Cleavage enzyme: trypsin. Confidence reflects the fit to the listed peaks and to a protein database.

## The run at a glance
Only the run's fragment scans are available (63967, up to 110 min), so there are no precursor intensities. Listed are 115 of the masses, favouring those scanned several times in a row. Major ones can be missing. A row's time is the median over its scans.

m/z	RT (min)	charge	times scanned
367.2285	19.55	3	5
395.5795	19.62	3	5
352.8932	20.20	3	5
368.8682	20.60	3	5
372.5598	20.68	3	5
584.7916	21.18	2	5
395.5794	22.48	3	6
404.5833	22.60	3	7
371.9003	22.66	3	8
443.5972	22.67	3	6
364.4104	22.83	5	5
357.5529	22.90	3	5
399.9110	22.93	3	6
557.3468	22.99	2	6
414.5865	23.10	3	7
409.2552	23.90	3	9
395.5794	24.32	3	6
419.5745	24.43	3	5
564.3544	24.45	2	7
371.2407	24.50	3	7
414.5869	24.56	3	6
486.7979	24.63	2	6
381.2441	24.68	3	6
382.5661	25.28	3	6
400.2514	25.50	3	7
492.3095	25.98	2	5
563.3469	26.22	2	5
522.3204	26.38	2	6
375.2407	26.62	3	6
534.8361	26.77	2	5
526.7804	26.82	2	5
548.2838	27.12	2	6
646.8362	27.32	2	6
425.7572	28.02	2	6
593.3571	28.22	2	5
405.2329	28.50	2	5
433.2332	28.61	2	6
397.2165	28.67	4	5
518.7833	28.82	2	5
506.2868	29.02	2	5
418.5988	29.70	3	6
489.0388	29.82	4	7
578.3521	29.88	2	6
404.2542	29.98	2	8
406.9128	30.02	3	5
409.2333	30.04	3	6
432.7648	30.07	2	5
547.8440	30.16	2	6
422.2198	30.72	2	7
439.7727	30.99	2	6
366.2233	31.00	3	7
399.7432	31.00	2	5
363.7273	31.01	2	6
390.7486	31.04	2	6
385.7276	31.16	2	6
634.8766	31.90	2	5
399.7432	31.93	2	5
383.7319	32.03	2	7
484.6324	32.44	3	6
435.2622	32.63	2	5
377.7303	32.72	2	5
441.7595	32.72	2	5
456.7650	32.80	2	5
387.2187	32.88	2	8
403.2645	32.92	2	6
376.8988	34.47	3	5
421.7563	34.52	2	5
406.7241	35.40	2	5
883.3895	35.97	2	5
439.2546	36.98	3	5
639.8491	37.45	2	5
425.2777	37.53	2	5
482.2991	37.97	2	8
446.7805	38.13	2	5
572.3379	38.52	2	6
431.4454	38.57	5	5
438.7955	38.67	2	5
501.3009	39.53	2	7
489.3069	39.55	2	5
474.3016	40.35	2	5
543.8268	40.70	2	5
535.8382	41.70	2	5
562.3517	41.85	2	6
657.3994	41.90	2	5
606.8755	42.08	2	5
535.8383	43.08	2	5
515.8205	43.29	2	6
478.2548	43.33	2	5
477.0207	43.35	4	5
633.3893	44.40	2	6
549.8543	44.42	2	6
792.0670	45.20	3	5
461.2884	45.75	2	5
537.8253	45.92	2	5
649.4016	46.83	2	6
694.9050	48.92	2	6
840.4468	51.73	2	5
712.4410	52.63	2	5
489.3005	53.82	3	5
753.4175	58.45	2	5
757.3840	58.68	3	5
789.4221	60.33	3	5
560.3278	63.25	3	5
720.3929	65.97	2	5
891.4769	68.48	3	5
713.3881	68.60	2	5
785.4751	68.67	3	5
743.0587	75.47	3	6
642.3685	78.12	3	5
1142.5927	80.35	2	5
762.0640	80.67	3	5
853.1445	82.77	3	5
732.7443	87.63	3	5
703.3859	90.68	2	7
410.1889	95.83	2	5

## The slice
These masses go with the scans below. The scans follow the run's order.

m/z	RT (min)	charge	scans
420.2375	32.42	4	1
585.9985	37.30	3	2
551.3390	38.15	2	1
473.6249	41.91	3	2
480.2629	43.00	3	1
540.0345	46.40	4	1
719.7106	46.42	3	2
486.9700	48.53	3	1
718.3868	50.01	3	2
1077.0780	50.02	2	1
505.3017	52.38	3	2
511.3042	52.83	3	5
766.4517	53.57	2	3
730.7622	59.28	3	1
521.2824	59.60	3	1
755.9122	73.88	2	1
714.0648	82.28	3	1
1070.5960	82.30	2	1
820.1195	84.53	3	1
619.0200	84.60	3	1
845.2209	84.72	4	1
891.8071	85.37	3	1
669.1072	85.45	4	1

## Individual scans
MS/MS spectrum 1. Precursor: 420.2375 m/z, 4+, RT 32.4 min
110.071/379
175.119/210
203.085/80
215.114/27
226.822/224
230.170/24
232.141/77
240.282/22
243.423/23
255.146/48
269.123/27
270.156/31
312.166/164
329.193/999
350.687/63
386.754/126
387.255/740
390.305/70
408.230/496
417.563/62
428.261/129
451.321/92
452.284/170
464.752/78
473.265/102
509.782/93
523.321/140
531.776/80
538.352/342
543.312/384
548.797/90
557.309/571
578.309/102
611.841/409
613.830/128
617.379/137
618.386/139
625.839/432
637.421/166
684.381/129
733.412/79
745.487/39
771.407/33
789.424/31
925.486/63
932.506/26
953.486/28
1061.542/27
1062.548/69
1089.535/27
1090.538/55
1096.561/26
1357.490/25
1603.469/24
Annotation:
mz,ion
175.119,y1
232.141,y2
329.193,y3
428.261,y4
733.412,y7
509.782,y9^2+
578.309,y10^2+
613.830,y11^2+
452.284,b1
523.321,b2
789.424,b4
473.265,b5^2+
557.309,b7^2+
625.839,b8^2+
417.563,b8^3+
215.114,y2-NH3
312.166,y3-NH3
771.407,b4-H2O
464.752,b5-NH3^2+
548.797,b7-NH3^2+
110.071,imm H
Best candidate: [+304.2071]-FAHERPAHVPGR (secure)

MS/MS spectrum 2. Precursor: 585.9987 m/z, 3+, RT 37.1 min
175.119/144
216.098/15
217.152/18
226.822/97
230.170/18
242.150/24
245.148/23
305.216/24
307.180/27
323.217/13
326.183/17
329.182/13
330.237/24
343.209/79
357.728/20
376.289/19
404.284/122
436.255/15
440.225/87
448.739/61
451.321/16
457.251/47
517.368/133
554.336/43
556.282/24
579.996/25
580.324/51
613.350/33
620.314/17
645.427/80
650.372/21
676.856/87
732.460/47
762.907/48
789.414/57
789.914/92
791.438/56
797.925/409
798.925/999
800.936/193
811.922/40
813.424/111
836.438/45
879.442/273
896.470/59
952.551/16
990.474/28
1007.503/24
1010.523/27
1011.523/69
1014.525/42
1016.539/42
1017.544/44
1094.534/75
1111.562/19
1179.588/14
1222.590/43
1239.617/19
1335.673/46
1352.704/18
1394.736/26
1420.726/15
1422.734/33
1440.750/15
Annotation:
mz,ion
175.119,y1
343.209,y3
457.251,y4
613.350,y5
307.180,y5^2+
896.470,y8
448.739,y8^2+
1111.562,y10
556.282,y10^2+
1239.617,y11
620.314,y11^2+
1352.704,y12
676.856,y12^2+
404.284,b1
517.368,b2
645.427,b3
732.460,b4
650.372,b9^2+
791.438,b12^2+
326.183,y3-NH3
440.225,y4-NH3
879.442,y8-NH3
1007.503,y9-NH3
1094.534,y10-NH3
1222.590,y11-NH3
1335.673,y12-NH3
376.289,a1
579.996,p-H2O^3+
580.324,p-NH3^3+
329.182,int LQS
305.216,whole tag
Best candidate: [+304.2071]-VLQSQPGERNPAR (secure)

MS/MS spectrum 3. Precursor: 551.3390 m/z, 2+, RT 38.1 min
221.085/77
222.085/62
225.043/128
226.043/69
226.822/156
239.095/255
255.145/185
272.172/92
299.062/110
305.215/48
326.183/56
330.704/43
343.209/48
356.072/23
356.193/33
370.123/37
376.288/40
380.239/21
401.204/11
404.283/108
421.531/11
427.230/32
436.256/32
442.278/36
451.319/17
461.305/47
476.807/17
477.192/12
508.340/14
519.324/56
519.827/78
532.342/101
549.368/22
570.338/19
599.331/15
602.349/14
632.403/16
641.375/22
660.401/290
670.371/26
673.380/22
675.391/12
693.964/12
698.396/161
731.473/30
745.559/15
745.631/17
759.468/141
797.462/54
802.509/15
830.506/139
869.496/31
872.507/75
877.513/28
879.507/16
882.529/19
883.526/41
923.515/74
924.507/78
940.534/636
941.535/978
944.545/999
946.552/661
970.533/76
Annotation:
mz,ion
272.172,y2
343.209,y3
442.278,y4
570.338,y5
641.375,y6
698.396,y7
404.283,b1
461.305,b2
532.342,b3
660.401,b4
759.468,b5
830.506,b6
255.145,y2-NH3
326.183,y3-NH3
376.288,a1
632.403,a4
731.473,a5
802.509,a6
356.193,int GAQV
305.215,whole tag
Best candidate: [+304.2071]-VGAQVAPR (secure)

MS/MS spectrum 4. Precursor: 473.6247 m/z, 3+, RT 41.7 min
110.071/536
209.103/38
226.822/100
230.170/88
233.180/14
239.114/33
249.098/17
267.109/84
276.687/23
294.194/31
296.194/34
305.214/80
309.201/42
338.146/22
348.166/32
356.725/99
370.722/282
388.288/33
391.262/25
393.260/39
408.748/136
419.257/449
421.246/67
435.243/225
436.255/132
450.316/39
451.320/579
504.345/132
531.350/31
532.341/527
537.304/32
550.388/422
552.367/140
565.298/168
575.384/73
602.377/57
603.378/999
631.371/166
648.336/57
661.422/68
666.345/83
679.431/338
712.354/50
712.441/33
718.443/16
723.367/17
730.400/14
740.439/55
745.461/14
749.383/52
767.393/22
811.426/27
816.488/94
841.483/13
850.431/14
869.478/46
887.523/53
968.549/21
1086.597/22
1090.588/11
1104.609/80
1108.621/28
Annotation: none made
Best candidate: none found

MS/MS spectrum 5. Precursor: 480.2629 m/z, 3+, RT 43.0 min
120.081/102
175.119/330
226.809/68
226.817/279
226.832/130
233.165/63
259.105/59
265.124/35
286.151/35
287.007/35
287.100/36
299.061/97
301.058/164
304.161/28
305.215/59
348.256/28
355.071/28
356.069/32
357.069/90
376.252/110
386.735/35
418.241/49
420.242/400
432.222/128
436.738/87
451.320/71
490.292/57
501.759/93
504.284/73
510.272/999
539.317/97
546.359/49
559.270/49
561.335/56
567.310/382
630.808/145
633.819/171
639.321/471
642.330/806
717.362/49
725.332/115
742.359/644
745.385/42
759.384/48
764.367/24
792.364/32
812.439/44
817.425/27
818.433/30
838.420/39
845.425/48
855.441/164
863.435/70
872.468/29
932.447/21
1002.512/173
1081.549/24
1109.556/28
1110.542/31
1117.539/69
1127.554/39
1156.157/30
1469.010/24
Annotation:
mz,ion
175.119,y1
304.161,y2
432.222,y3
759.384,y6
872.468,y7
436.738,y7^2+
510.272,y8^2+
420.242,b1
567.310,b2
504.284,b6^2+
286.151,y2-H2O
742.359,y6-NH3
855.441,y7-NH3
1002.512,y8-NH3
501.759,y8-NH3^2+
539.317,a2
120.081,imm F
305.215,whole tag
Best candidate: [+304.2071]-DFLGNRQER (secure)

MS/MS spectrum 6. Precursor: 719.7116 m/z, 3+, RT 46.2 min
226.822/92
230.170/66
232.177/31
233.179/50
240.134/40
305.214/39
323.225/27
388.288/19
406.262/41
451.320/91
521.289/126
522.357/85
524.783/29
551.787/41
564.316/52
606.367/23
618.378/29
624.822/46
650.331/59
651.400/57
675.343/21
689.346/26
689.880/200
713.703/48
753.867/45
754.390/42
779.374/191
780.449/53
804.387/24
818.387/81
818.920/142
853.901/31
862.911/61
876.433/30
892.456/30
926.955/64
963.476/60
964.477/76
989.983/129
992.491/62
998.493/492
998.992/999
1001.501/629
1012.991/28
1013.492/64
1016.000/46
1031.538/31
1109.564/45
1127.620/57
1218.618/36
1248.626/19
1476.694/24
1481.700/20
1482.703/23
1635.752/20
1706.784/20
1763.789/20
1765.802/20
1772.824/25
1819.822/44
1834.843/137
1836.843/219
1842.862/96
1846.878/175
Annotation:
mz,ion
451.320,y1
522.357,y2
651.400,y3
780.449,y4
1109.564,y7
689.880,y9^2+
818.920,y11^2+
876.433,y12^2+
406.262,b1
521.289,b2
650.331,b3
779.374,b4
892.456,b5
524.783,b6^2+
624.822,b8^2+
689.346,b9^2+
753.867,b10^2+
1635.752,b11
818.387,b11^2+
853.901,b12^2+
1031.538,b6-NH3
551.787,b7-NH3^2+
713.703,p-H2O^3+
305.214,whole tag
Best candidate: [+304.2071]-TDEEIRAEEEEAK[+304.2071] (secure)

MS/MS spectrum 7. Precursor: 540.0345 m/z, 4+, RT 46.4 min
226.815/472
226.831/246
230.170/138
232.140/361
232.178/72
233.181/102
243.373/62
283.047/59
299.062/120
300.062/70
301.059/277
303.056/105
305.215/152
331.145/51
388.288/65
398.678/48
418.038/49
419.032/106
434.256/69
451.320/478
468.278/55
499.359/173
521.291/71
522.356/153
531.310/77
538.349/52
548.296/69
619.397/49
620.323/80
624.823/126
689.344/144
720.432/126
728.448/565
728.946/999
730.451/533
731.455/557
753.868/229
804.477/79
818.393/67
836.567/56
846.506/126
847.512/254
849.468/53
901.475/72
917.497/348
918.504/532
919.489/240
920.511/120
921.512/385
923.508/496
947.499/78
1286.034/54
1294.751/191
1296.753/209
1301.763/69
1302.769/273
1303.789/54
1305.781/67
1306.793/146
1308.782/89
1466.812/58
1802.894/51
Same neutral mass as scan 6, in a different charge state and at about the same time. Recurring here: that scan's b2, b8^2+, b9^2+, b10^2+, b11^2+, y1 and y2.
Annotation:
mz,ion
451.320,y1
522.356,y2
521.291,b2
624.823,b8^2+
689.344,b9^2+
753.868,b10^2+
818.393,b11^2+
305.215,whole tag
Best candidate: [+304.2071]-TDEEIRAEEEEAK[+304.2071] (probable)

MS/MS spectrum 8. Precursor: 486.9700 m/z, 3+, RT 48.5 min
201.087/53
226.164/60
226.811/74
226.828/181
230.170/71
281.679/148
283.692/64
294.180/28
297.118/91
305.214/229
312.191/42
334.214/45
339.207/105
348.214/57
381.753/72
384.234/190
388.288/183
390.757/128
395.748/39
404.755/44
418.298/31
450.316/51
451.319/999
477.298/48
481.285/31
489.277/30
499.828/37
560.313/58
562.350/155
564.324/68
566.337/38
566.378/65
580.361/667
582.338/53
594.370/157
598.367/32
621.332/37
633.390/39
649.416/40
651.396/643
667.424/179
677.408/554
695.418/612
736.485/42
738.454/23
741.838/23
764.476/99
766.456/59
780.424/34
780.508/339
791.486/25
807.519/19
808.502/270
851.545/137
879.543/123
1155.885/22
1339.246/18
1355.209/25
Annotation:
mz,ion
451.319,y1
226.164,y1^2+
580.361,y2
651.396,y3
418.298,b1
808.502,b4
404.755,b4^2+
879.543,b5
562.350,y2-H2O
281.679,y2-H2O^2+
633.390,y3-H2O
791.486,b4-NH3
395.748,b4-H2O^2+
780.508,a4
851.545,a5
481.285,p-NH3^3+
201.087,int AE
305.214,whole tag
Best candidate: [+304.2071]-LSRFAEK[+304.2071] (outside chance)

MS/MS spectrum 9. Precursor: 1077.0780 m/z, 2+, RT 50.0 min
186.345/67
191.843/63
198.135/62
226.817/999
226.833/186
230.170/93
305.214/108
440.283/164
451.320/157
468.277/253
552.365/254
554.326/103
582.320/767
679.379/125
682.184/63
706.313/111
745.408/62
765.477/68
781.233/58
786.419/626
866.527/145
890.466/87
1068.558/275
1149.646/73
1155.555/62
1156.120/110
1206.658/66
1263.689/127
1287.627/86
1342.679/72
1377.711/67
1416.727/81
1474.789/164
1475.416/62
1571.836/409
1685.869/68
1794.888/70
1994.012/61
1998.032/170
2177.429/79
Annotation:
mz,ion
451.320,y1
552.365,y2
765.477,y4
866.527,y5
1149.646,y8
1206.658,y9
1263.689,y10
1377.711,y11
1474.789,y12
1571.836,y13
786.419,y13^2+
1685.869,y14
468.277,b1
582.320,b2
679.379,b3
890.466,b5
1287.627,b10
440.283,a1
554.326,a2
1068.558,p-NH3^2+
305.214,whole tag
Best candidate: [+304.2071]-YNPPNGGPADTNVTK[+304.2071] (secure)

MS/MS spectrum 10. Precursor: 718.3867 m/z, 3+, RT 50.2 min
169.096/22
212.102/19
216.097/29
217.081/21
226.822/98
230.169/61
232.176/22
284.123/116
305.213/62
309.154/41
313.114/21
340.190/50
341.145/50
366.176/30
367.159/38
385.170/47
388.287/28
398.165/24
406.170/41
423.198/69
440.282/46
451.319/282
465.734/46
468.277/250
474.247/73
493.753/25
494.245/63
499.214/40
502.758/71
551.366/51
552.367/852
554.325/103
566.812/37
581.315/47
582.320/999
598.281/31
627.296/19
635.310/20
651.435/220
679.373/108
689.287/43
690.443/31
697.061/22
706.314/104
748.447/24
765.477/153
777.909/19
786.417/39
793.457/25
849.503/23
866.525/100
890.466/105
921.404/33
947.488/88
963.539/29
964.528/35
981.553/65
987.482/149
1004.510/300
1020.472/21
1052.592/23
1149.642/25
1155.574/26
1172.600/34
Same neutral mass as scan 9, at another charge and at about the same time. Recurring here: that scan's b3, b5, y1, y2, y4, y5, y8 and y13^2+.
Annotation:
mz,ion
451.319,y1
552.367,y2
651.435,y3
765.477,y4
866.525,y5
981.553,y6
1052.592,y7
1149.642,y8
786.417,y13^2+
468.277,b1
582.320,b2
679.373,b3
890.466,b5
947.488,b6
1004.510,b7
1172.600,b9
748.447,y4-NH3
849.503,y5-NH3
963.539,y6-H2O
964.528,y6-NH3
566.812,y8-NH3^2+
777.909,y13-NH3^2+
987.482,b7-NH3
1155.574,b9-NH3
440.282,a1
554.325,a2
169.096,int PA
212.102,int NP
216.097,int TN
217.081,int DT
284.123,int PAD
309.154,int NPP
341.145,int GPAD
366.176,int PPNG
385.170,int PADT
423.198,int NPPN
499.214,int PADTN
598.281,int PADTNV
305.213,whole tag
Best candidate: [+304.2071]-YNPPNGGPADTNVTK[+304.2071] (secure)

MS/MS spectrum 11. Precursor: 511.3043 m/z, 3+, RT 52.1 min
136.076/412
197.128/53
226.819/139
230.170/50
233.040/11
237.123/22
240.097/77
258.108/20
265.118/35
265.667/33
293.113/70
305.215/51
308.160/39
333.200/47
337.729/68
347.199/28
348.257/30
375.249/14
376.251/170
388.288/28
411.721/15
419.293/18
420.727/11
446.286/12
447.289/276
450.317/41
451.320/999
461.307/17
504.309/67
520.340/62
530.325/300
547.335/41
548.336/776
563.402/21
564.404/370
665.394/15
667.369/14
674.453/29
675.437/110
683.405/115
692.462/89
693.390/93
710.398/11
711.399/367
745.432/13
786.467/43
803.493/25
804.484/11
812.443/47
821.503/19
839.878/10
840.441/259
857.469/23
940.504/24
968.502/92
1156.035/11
Annotation:
mz,ion
451.320,y1
564.404,y2
692.462,y3
821.503,y4
376.251,b1
447.289,b2
548.336,b3
711.399,b4
840.441,b5
968.502,b6
674.453,y3-H2O
675.437,y3-NH3
803.493,y4-H2O
804.484,y4-NH3
530.325,b3-H2O
693.390,b4-H2O
348.257,a1
419.293,a2
520.340,a3
683.405,a4
812.443,a5
940.504,a6
237.123,int TY-CO
240.097,int EQ-H2O
258.108,int EQ
265.118,int TY
293.113,int YE
136.076,imm Y
305.215,whole tag
Best candidate: [+304.2071]-AATYEQIK[+304.2071] (secure)

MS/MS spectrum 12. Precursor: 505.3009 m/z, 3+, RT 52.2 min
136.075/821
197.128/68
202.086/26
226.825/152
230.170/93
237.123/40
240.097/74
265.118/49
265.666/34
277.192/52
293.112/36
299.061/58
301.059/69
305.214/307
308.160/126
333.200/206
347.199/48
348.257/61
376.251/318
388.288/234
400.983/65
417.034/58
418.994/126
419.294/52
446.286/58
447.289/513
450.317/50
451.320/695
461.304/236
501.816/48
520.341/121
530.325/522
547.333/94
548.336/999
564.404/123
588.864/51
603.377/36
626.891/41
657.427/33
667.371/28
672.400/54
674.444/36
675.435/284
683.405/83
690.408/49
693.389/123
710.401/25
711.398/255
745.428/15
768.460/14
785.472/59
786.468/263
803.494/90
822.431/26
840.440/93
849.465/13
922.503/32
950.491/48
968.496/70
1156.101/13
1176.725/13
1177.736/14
Annotation: none made
Best candidate: none found

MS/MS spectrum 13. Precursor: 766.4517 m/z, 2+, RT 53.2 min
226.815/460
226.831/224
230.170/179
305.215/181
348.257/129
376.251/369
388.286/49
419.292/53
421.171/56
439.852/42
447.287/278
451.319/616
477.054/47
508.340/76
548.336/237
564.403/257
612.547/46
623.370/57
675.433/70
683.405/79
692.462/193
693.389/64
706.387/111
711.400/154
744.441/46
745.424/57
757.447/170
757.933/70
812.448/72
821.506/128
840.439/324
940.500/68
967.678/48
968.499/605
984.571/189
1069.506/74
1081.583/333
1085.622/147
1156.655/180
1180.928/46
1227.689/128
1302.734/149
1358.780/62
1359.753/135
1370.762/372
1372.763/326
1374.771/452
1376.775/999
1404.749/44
The same neutral mass as scan 11, at another charge. Shared peaks include that scan's b3, b4, b5, b6, y1, y2, y3 and y4.
Annotation:
mz,ion
451.319,y1
564.403,y2
692.462,y3
821.506,y4
984.571,y5
1085.622,y6
1156.655,y7
376.251,b1
447.287,b2
548.336,b3
711.400,b4
840.439,b5
968.499,b6
1081.583,b7
675.433,y3-NH3
693.389,b4-H2O
348.257,a1
419.292,a2
683.405,a4
812.448,a5
940.500,a6
757.447,p-H2O^2+
757.933,p-NH3^2+
421.171,int YEQ
305.215,whole tag
Best candidate: [+304.2071]-AATYEQIK[+304.2071] (secure)

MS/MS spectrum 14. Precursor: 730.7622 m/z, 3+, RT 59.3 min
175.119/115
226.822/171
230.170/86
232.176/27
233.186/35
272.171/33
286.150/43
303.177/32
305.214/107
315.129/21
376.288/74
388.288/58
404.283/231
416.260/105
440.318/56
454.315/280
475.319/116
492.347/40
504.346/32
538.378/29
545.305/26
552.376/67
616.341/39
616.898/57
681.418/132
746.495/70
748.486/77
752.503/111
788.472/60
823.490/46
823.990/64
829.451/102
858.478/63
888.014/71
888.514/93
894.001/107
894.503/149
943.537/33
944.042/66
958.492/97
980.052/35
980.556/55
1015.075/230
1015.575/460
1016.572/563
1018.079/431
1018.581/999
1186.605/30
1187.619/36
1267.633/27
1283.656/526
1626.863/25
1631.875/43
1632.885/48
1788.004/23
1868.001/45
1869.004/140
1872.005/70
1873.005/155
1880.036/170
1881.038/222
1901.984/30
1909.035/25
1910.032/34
Annotation:
mz,ion
175.119,y1
303.177,y2
416.260,y3
545.305,y4
616.341,y5
829.451,y7
958.492,y8
1186.605,y10
1283.656,y11
858.478,y12^2+
894.001,y13^2+
404.283,b1
475.319,b2
454.315,b3^2+
552.376,b5^2+
616.898,b6^2+
681.418,b7^2+
823.490,b10^2+
888.014,b11^2+
286.150,y2-NH3
376.288,a1
315.129,int NAE
305.214,whole tag
823.990,b10^2+ isotope
888.514,b11^2+ isotope
894.503,y13^2+ isotope
1187.619,y10 isotope
Best candidate: [+304.2071]-VAK[+304.2071]PVEEVNAEIQR (secure)

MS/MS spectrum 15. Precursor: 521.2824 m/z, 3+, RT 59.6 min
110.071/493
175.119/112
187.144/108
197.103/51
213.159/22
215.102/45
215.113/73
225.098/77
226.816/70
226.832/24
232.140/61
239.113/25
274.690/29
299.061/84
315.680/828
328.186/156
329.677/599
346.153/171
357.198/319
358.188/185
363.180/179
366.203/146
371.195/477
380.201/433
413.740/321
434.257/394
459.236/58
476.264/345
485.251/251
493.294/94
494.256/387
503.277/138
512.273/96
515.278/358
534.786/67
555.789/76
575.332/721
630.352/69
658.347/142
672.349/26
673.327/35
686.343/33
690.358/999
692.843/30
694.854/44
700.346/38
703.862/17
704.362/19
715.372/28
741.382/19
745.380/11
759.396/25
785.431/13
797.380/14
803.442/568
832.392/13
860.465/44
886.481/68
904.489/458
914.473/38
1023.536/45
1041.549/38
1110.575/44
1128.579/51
Annotation:
mz,ion
175.119,y1
232.140,y2
363.180,y3
476.264,y4
575.332,y5
690.358,y6
803.442,y7
904.489,y8
1041.549,y9
1128.579,y10
434.257,b1
658.347,b3
329.677,b3^2+
759.396,b4
380.201,b4^2+
494.256,b6^2+
215.113,y2-NH3
346.153,y3-NH3
459.236,y4-NH3
672.349,y6-H2O
673.327,y6-NH3
785.431,y7-H2O
886.481,y8-H2O
1023.536,y9-H2O
512.273,y9-H2O^2+
1110.575,y10-H2O
555.789,y10-H2O^2+
503.277,b2-H2O
741.382,b4-H2O
371.195,b4-H2O^2+
485.251,b6-H2O^2+
534.786,b7-H2O^2+
493.294,a2
630.352,a3
515.278,p-H2O^3+
197.103,int SH-CO
213.159,int VL
215.102,int DV
225.098,int SH
239.113,int HT
328.186,int IDV
110.071,imm H
Best candidate: [+304.2071]-ESHTIDVLMGR (secure)

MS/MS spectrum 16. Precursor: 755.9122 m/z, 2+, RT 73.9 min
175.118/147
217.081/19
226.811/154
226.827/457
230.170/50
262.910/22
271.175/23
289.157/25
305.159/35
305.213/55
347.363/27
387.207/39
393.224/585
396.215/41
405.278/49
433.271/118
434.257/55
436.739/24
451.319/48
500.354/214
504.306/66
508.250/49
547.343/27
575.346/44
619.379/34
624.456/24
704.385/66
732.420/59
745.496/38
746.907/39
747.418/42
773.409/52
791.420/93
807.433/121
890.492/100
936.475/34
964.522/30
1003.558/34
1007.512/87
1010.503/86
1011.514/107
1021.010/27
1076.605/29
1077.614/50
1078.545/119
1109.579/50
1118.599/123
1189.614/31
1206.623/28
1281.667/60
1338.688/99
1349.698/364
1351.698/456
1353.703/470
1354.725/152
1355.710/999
Annotation:
mz,ion
175.118,y1
393.224,y3
508.250,y4
807.433,y7
936.475,y8
1007.512,y9
1078.545,y10
433.271,b1
504.306,b2
575.346,b3
704.385,b4
791.420,b5
890.492,b6
1118.599,b8
305.159,y2-NH3
773.409,b5-H2O
405.278,a1
746.907,p-H2O^2+
305.213,whole tag
Best candidate: [+304.2071]-QAAESVIDAFR (secure)
Probable co-eluting peptide: [+304.2071]-ELANYDVILR, charge 2, m/z 755.43; its peaks: y4 500.354, b2 547.343, b4 732.420, b6 1010.503, y9 1076.605, b7 1109.579

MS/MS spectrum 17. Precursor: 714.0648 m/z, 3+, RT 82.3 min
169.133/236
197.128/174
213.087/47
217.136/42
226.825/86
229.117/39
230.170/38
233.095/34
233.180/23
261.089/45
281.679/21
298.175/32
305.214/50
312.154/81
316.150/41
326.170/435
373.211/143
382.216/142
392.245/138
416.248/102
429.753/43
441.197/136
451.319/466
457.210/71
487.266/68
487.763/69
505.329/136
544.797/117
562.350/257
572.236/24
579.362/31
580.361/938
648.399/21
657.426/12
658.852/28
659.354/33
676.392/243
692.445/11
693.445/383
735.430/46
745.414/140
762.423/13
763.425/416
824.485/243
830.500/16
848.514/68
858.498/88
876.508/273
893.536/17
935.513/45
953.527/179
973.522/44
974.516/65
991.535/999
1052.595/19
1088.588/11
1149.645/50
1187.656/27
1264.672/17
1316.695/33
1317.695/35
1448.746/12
Annotation:
mz,ion
451.319,y1
580.361,y2
693.445,y3
824.485,y4
953.527,y5
1052.595,y6
1149.645,y7
1264.672,y8
392.245,b1
505.329,b2
562.350,b3
676.392,b4
763.425,b5
876.508,b6
991.535,b7
1088.588,b8
1187.656,b9
1316.695,b10
281.679,y2-H2O^2+
935.513,y5-H2O
745.414,b5-H2O
858.498,b6-H2O
973.522,b7-H2O
974.516,b7-NH3
648.399,a4
735.430,a5
848.514,a6
169.133,int PV-CO
197.128,int PV
213.087,int DP
229.117,int ID
233.095,int EM-CO
261.089,int EM
312.154,int DPV
316.150,int SID
326.170,int IDP
441.197,int DPVE
457.210,int PVEM
305.214,whole tag
1317.695,b10 isotope
Best candidate: [+304.2071]-SLGNSIDPVEMIEK[+304.2071] (secure)

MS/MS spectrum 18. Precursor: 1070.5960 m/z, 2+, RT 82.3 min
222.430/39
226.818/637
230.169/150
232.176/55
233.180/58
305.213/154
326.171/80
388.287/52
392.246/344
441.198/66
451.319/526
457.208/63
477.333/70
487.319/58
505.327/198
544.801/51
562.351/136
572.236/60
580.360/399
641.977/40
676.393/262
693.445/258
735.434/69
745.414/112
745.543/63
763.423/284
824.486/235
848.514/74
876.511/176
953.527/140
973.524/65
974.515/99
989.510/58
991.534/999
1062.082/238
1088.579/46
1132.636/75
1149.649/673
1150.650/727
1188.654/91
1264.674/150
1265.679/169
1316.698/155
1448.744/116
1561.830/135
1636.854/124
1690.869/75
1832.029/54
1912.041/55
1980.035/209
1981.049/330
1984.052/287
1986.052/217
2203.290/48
The same neutral mass as scan 17, at another charge and at about the same time. The peaks in common include scan 17's b10, y1, y2, y3, y4, y5, y7 and y8.
Annotation:
mz,ion
451.319,y1
580.360,y2
693.445,y3
824.486,y4
953.527,y5
1149.649,y7
1264.674,y8
392.246,b1
505.327,b2
562.351,b3
676.393,b4
763.423,b5
876.511,b6
991.534,b7
1088.579,b8
1316.698,b10
487.319,b2-H2O
745.414,b5-H2O
973.524,b7-H2O
974.515,b7-NH3
477.333,a2
735.434,a5
848.514,a6
1062.082,p-NH3^2+
326.171,int IDP
441.198,int DPVE
457.208,int PVEM
305.213,whole tag
1150.650,y7 isotope
1265.679,y8 isotope
Best candidate: [+304.2071]-SLGNSIDPVEMIEK[+304.2071] (secure)

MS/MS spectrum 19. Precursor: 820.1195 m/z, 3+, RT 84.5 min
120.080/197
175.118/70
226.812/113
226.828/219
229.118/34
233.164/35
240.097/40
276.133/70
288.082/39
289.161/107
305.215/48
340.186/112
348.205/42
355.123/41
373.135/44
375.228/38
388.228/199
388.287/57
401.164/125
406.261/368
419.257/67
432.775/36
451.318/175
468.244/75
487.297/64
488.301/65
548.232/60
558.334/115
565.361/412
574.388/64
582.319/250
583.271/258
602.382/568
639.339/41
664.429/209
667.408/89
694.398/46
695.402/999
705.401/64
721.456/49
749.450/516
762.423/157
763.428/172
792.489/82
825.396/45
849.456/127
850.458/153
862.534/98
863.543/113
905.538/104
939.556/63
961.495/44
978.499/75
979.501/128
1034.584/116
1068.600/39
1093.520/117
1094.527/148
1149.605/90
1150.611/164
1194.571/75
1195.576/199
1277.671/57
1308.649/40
Annotation:
mz,ion
451.318,y1
565.361,y2
664.429,y3
792.489,y4
939.556,y5
1068.600,y6
419.257,b1
582.319,b2
695.402,b3
905.538,b5
1034.584,b6
1277.671,b8
667.408,a3
340.186,int PLE
355.123,int EQD-H2O
373.135,int EQD
468.244,int PLEQ
583.271,int PLEQD
120.080,imm F
305.215,whole tag
Best candidate: [+304.2071]-NYIPLEQDLEFQVNK[+304.2071] (secure)

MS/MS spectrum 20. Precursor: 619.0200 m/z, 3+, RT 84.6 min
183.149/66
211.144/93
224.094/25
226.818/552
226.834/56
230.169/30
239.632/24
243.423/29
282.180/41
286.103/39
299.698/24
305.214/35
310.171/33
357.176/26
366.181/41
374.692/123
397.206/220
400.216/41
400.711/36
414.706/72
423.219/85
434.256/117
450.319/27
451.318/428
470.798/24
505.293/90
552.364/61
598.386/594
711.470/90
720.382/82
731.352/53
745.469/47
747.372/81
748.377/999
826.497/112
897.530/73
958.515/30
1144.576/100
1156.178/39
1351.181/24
Annotation:
mz,ion
451.318,y1
598.386,y2
299.698,y2^2+
711.470,y3
826.497,y4
897.530,y5
434.256,b1
505.293,b2
748.377,b4
958.515,b6
1144.576,b8
731.352,b4-NH3
720.382,a4
183.149,int PL-CO
211.144,int PL
282.180,int PLA
397.206,int PLAD
305.214,whole tag
Best candidate: [+304.2071]-EANEPLADLFK[+304.2071] (secure)

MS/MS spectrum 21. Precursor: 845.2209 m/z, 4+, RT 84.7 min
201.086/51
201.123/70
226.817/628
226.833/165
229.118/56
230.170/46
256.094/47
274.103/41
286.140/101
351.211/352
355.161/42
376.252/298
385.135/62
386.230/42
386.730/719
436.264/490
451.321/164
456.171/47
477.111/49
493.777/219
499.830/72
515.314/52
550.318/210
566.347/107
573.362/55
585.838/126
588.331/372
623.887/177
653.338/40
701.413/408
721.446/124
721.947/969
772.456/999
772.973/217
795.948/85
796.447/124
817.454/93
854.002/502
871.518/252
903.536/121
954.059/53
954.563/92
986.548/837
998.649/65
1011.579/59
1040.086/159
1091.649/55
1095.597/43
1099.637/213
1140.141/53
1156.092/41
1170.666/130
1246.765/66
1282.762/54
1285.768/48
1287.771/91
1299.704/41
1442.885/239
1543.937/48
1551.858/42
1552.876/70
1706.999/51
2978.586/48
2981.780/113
Annotation:
mz,ion
451.321,y1
566.347,y2
998.649,y3
499.830,y3^2+
573.362,y4^2+
1246.765,y5
623.887,y5^2+
1442.885,y7
721.947,y7^2+
1543.937,y8
515.314,y8^3+
1706.999,y9
854.002,y9^2+
903.536,y10^2+
954.059,y11^2+
1011.579,y12^2+
1040.086,y13^2+
376.252,b1
588.331,b3
701.413,b4
772.456,b5
871.518,b6
986.548,b7
1099.637,b8
1170.666,b9
1299.704,b10
1095.597,y14-H2O^2+
201.086,int AE
201.123,int TV
229.118,int DL
256.094,int GDT-H2O
274.103,int GDT
286.140,int AVD
954.563,y11^2+ isotope
Best candidate: [+304.2071]-APDLAVDIAEGDTVYTPVTFK[+304.2071]DK[+304.2071] (secure)

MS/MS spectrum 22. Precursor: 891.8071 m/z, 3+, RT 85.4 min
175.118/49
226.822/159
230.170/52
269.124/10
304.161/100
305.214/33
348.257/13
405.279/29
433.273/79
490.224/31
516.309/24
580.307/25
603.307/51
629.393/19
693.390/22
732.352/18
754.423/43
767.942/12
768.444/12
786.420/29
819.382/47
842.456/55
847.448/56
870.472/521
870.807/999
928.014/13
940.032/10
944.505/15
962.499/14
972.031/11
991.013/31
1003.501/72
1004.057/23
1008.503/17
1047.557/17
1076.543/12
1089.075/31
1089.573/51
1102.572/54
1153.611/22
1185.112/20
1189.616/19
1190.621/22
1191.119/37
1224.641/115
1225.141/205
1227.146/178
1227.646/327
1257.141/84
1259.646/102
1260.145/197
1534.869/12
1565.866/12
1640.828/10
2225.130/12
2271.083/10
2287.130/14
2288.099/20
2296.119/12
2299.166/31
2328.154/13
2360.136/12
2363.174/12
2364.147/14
Annotation:
mz,ion
175.118,y1
304.161,y2
490.224,y4
603.307,y5
732.352,y6
819.382,y7
1003.501,y9
1102.572,y10
1534.869,y11
767.942,y11^2+
962.499,y14^2+
991.013,y15^2+
1047.557,y16^2+
433.273,b1
580.307,b2
693.390,b3
1008.503,b6
786.420,b8^2+
928.014,b11^2+
516.309,b2-CH4SO
629.393,b3-CH4SO
944.505,b6-CH4SO
405.279,a1
870.472,p-CH4SO^3+
305.214,whole tag
768.444,y11^2+ isotope
870.807,p-CH4SO^3+ isotope
Best candidate: [+304.2071]-QM[+15.9949]LGEEMK[+304.2071]VIASELGEER (secure)

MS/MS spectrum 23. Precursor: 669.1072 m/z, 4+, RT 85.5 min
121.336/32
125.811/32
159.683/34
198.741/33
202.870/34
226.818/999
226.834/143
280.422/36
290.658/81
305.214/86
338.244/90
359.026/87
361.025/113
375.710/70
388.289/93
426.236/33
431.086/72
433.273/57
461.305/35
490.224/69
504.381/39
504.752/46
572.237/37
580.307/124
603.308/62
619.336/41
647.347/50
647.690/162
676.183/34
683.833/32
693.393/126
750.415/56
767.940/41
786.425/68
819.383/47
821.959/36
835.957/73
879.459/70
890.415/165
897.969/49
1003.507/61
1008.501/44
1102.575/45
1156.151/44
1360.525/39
Same neutral mass as scan 22, in a different charge state and at about the same time. The peaks in common include that scan's b6, b8^2+, y4, y5, y7, y9, y10 and y11^2+.
Annotation:
mz,ion
490.224,y4
603.308,y5
819.383,y7
890.415,y8
1003.507,y9
1102.575,y10
767.940,y11^2+
433.273,b1
580.307,b2
693.393,b3
750.415,b4
879.459,b5
1008.501,b6
786.425,b8^2+
835.957,b9^2+
305.214,whole tag
Best candidate: [+304.2071]-QM[+15.9949]LGEEMK[+304.2071]VIASELGEER (secure)

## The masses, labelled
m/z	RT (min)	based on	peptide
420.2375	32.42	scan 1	[+304.2071]-FAHERPAHVPGR
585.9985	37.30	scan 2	[+304.2071]-VLQSQPGERNPAR
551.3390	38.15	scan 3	[+304.2071]-VGAQVAPR
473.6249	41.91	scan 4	unknown
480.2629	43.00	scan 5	[+304.2071]-DFLGNRQER
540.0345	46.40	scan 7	[+304.2071]-TDEEIRAEEEEAK[+304.2071]
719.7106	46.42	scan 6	[+304.2071]-TDEEIRAEEEEAK[+304.2071]
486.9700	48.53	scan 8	[+304.2071]-LSRFAEK[+304.2071] (only a guess)
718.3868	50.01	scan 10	[+304.2071]-YNPPNGGPADTNVTK[+304.2071]
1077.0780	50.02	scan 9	[+304.2071]-YNPPNGGPADTNVTK[+304.2071]
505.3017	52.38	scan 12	unknown
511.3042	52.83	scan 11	[+304.2071]-AATYEQIK[+304.2071]
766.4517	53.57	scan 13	[+304.2071]-AATYEQIK[+304.2071]
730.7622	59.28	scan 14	[+304.2071]-VAK[+304.2071]PVEEVNAEIQR
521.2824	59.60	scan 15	[+304.2071]-ESHTIDVLMGR
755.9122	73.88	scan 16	[+304.2071]-QAAESVIDAFR
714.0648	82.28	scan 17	[+304.2071]-SLGNSIDPVEMIEK[+304.2071]
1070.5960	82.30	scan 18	[+304.2071]-SLGNSIDPVEMIEK[+304.2071]
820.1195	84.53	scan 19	[+304.2071]-NYIPLEQDLEFQVNK[+304.2071]
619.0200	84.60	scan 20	[+304.2071]-EANEPLADLFK[+304.2071]
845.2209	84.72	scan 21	[+304.2071]-APDLAVDIAEGDTVYTPVTFK[+304.2071]DK[+304.2071]
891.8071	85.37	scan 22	[+304.2071]-QM[+15.9949]LGEEMK[+304.2071]VIASELGEER
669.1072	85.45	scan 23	[+304.2071]-QM[+15.9949]LGEEMK[+304.2071]VIASELGEER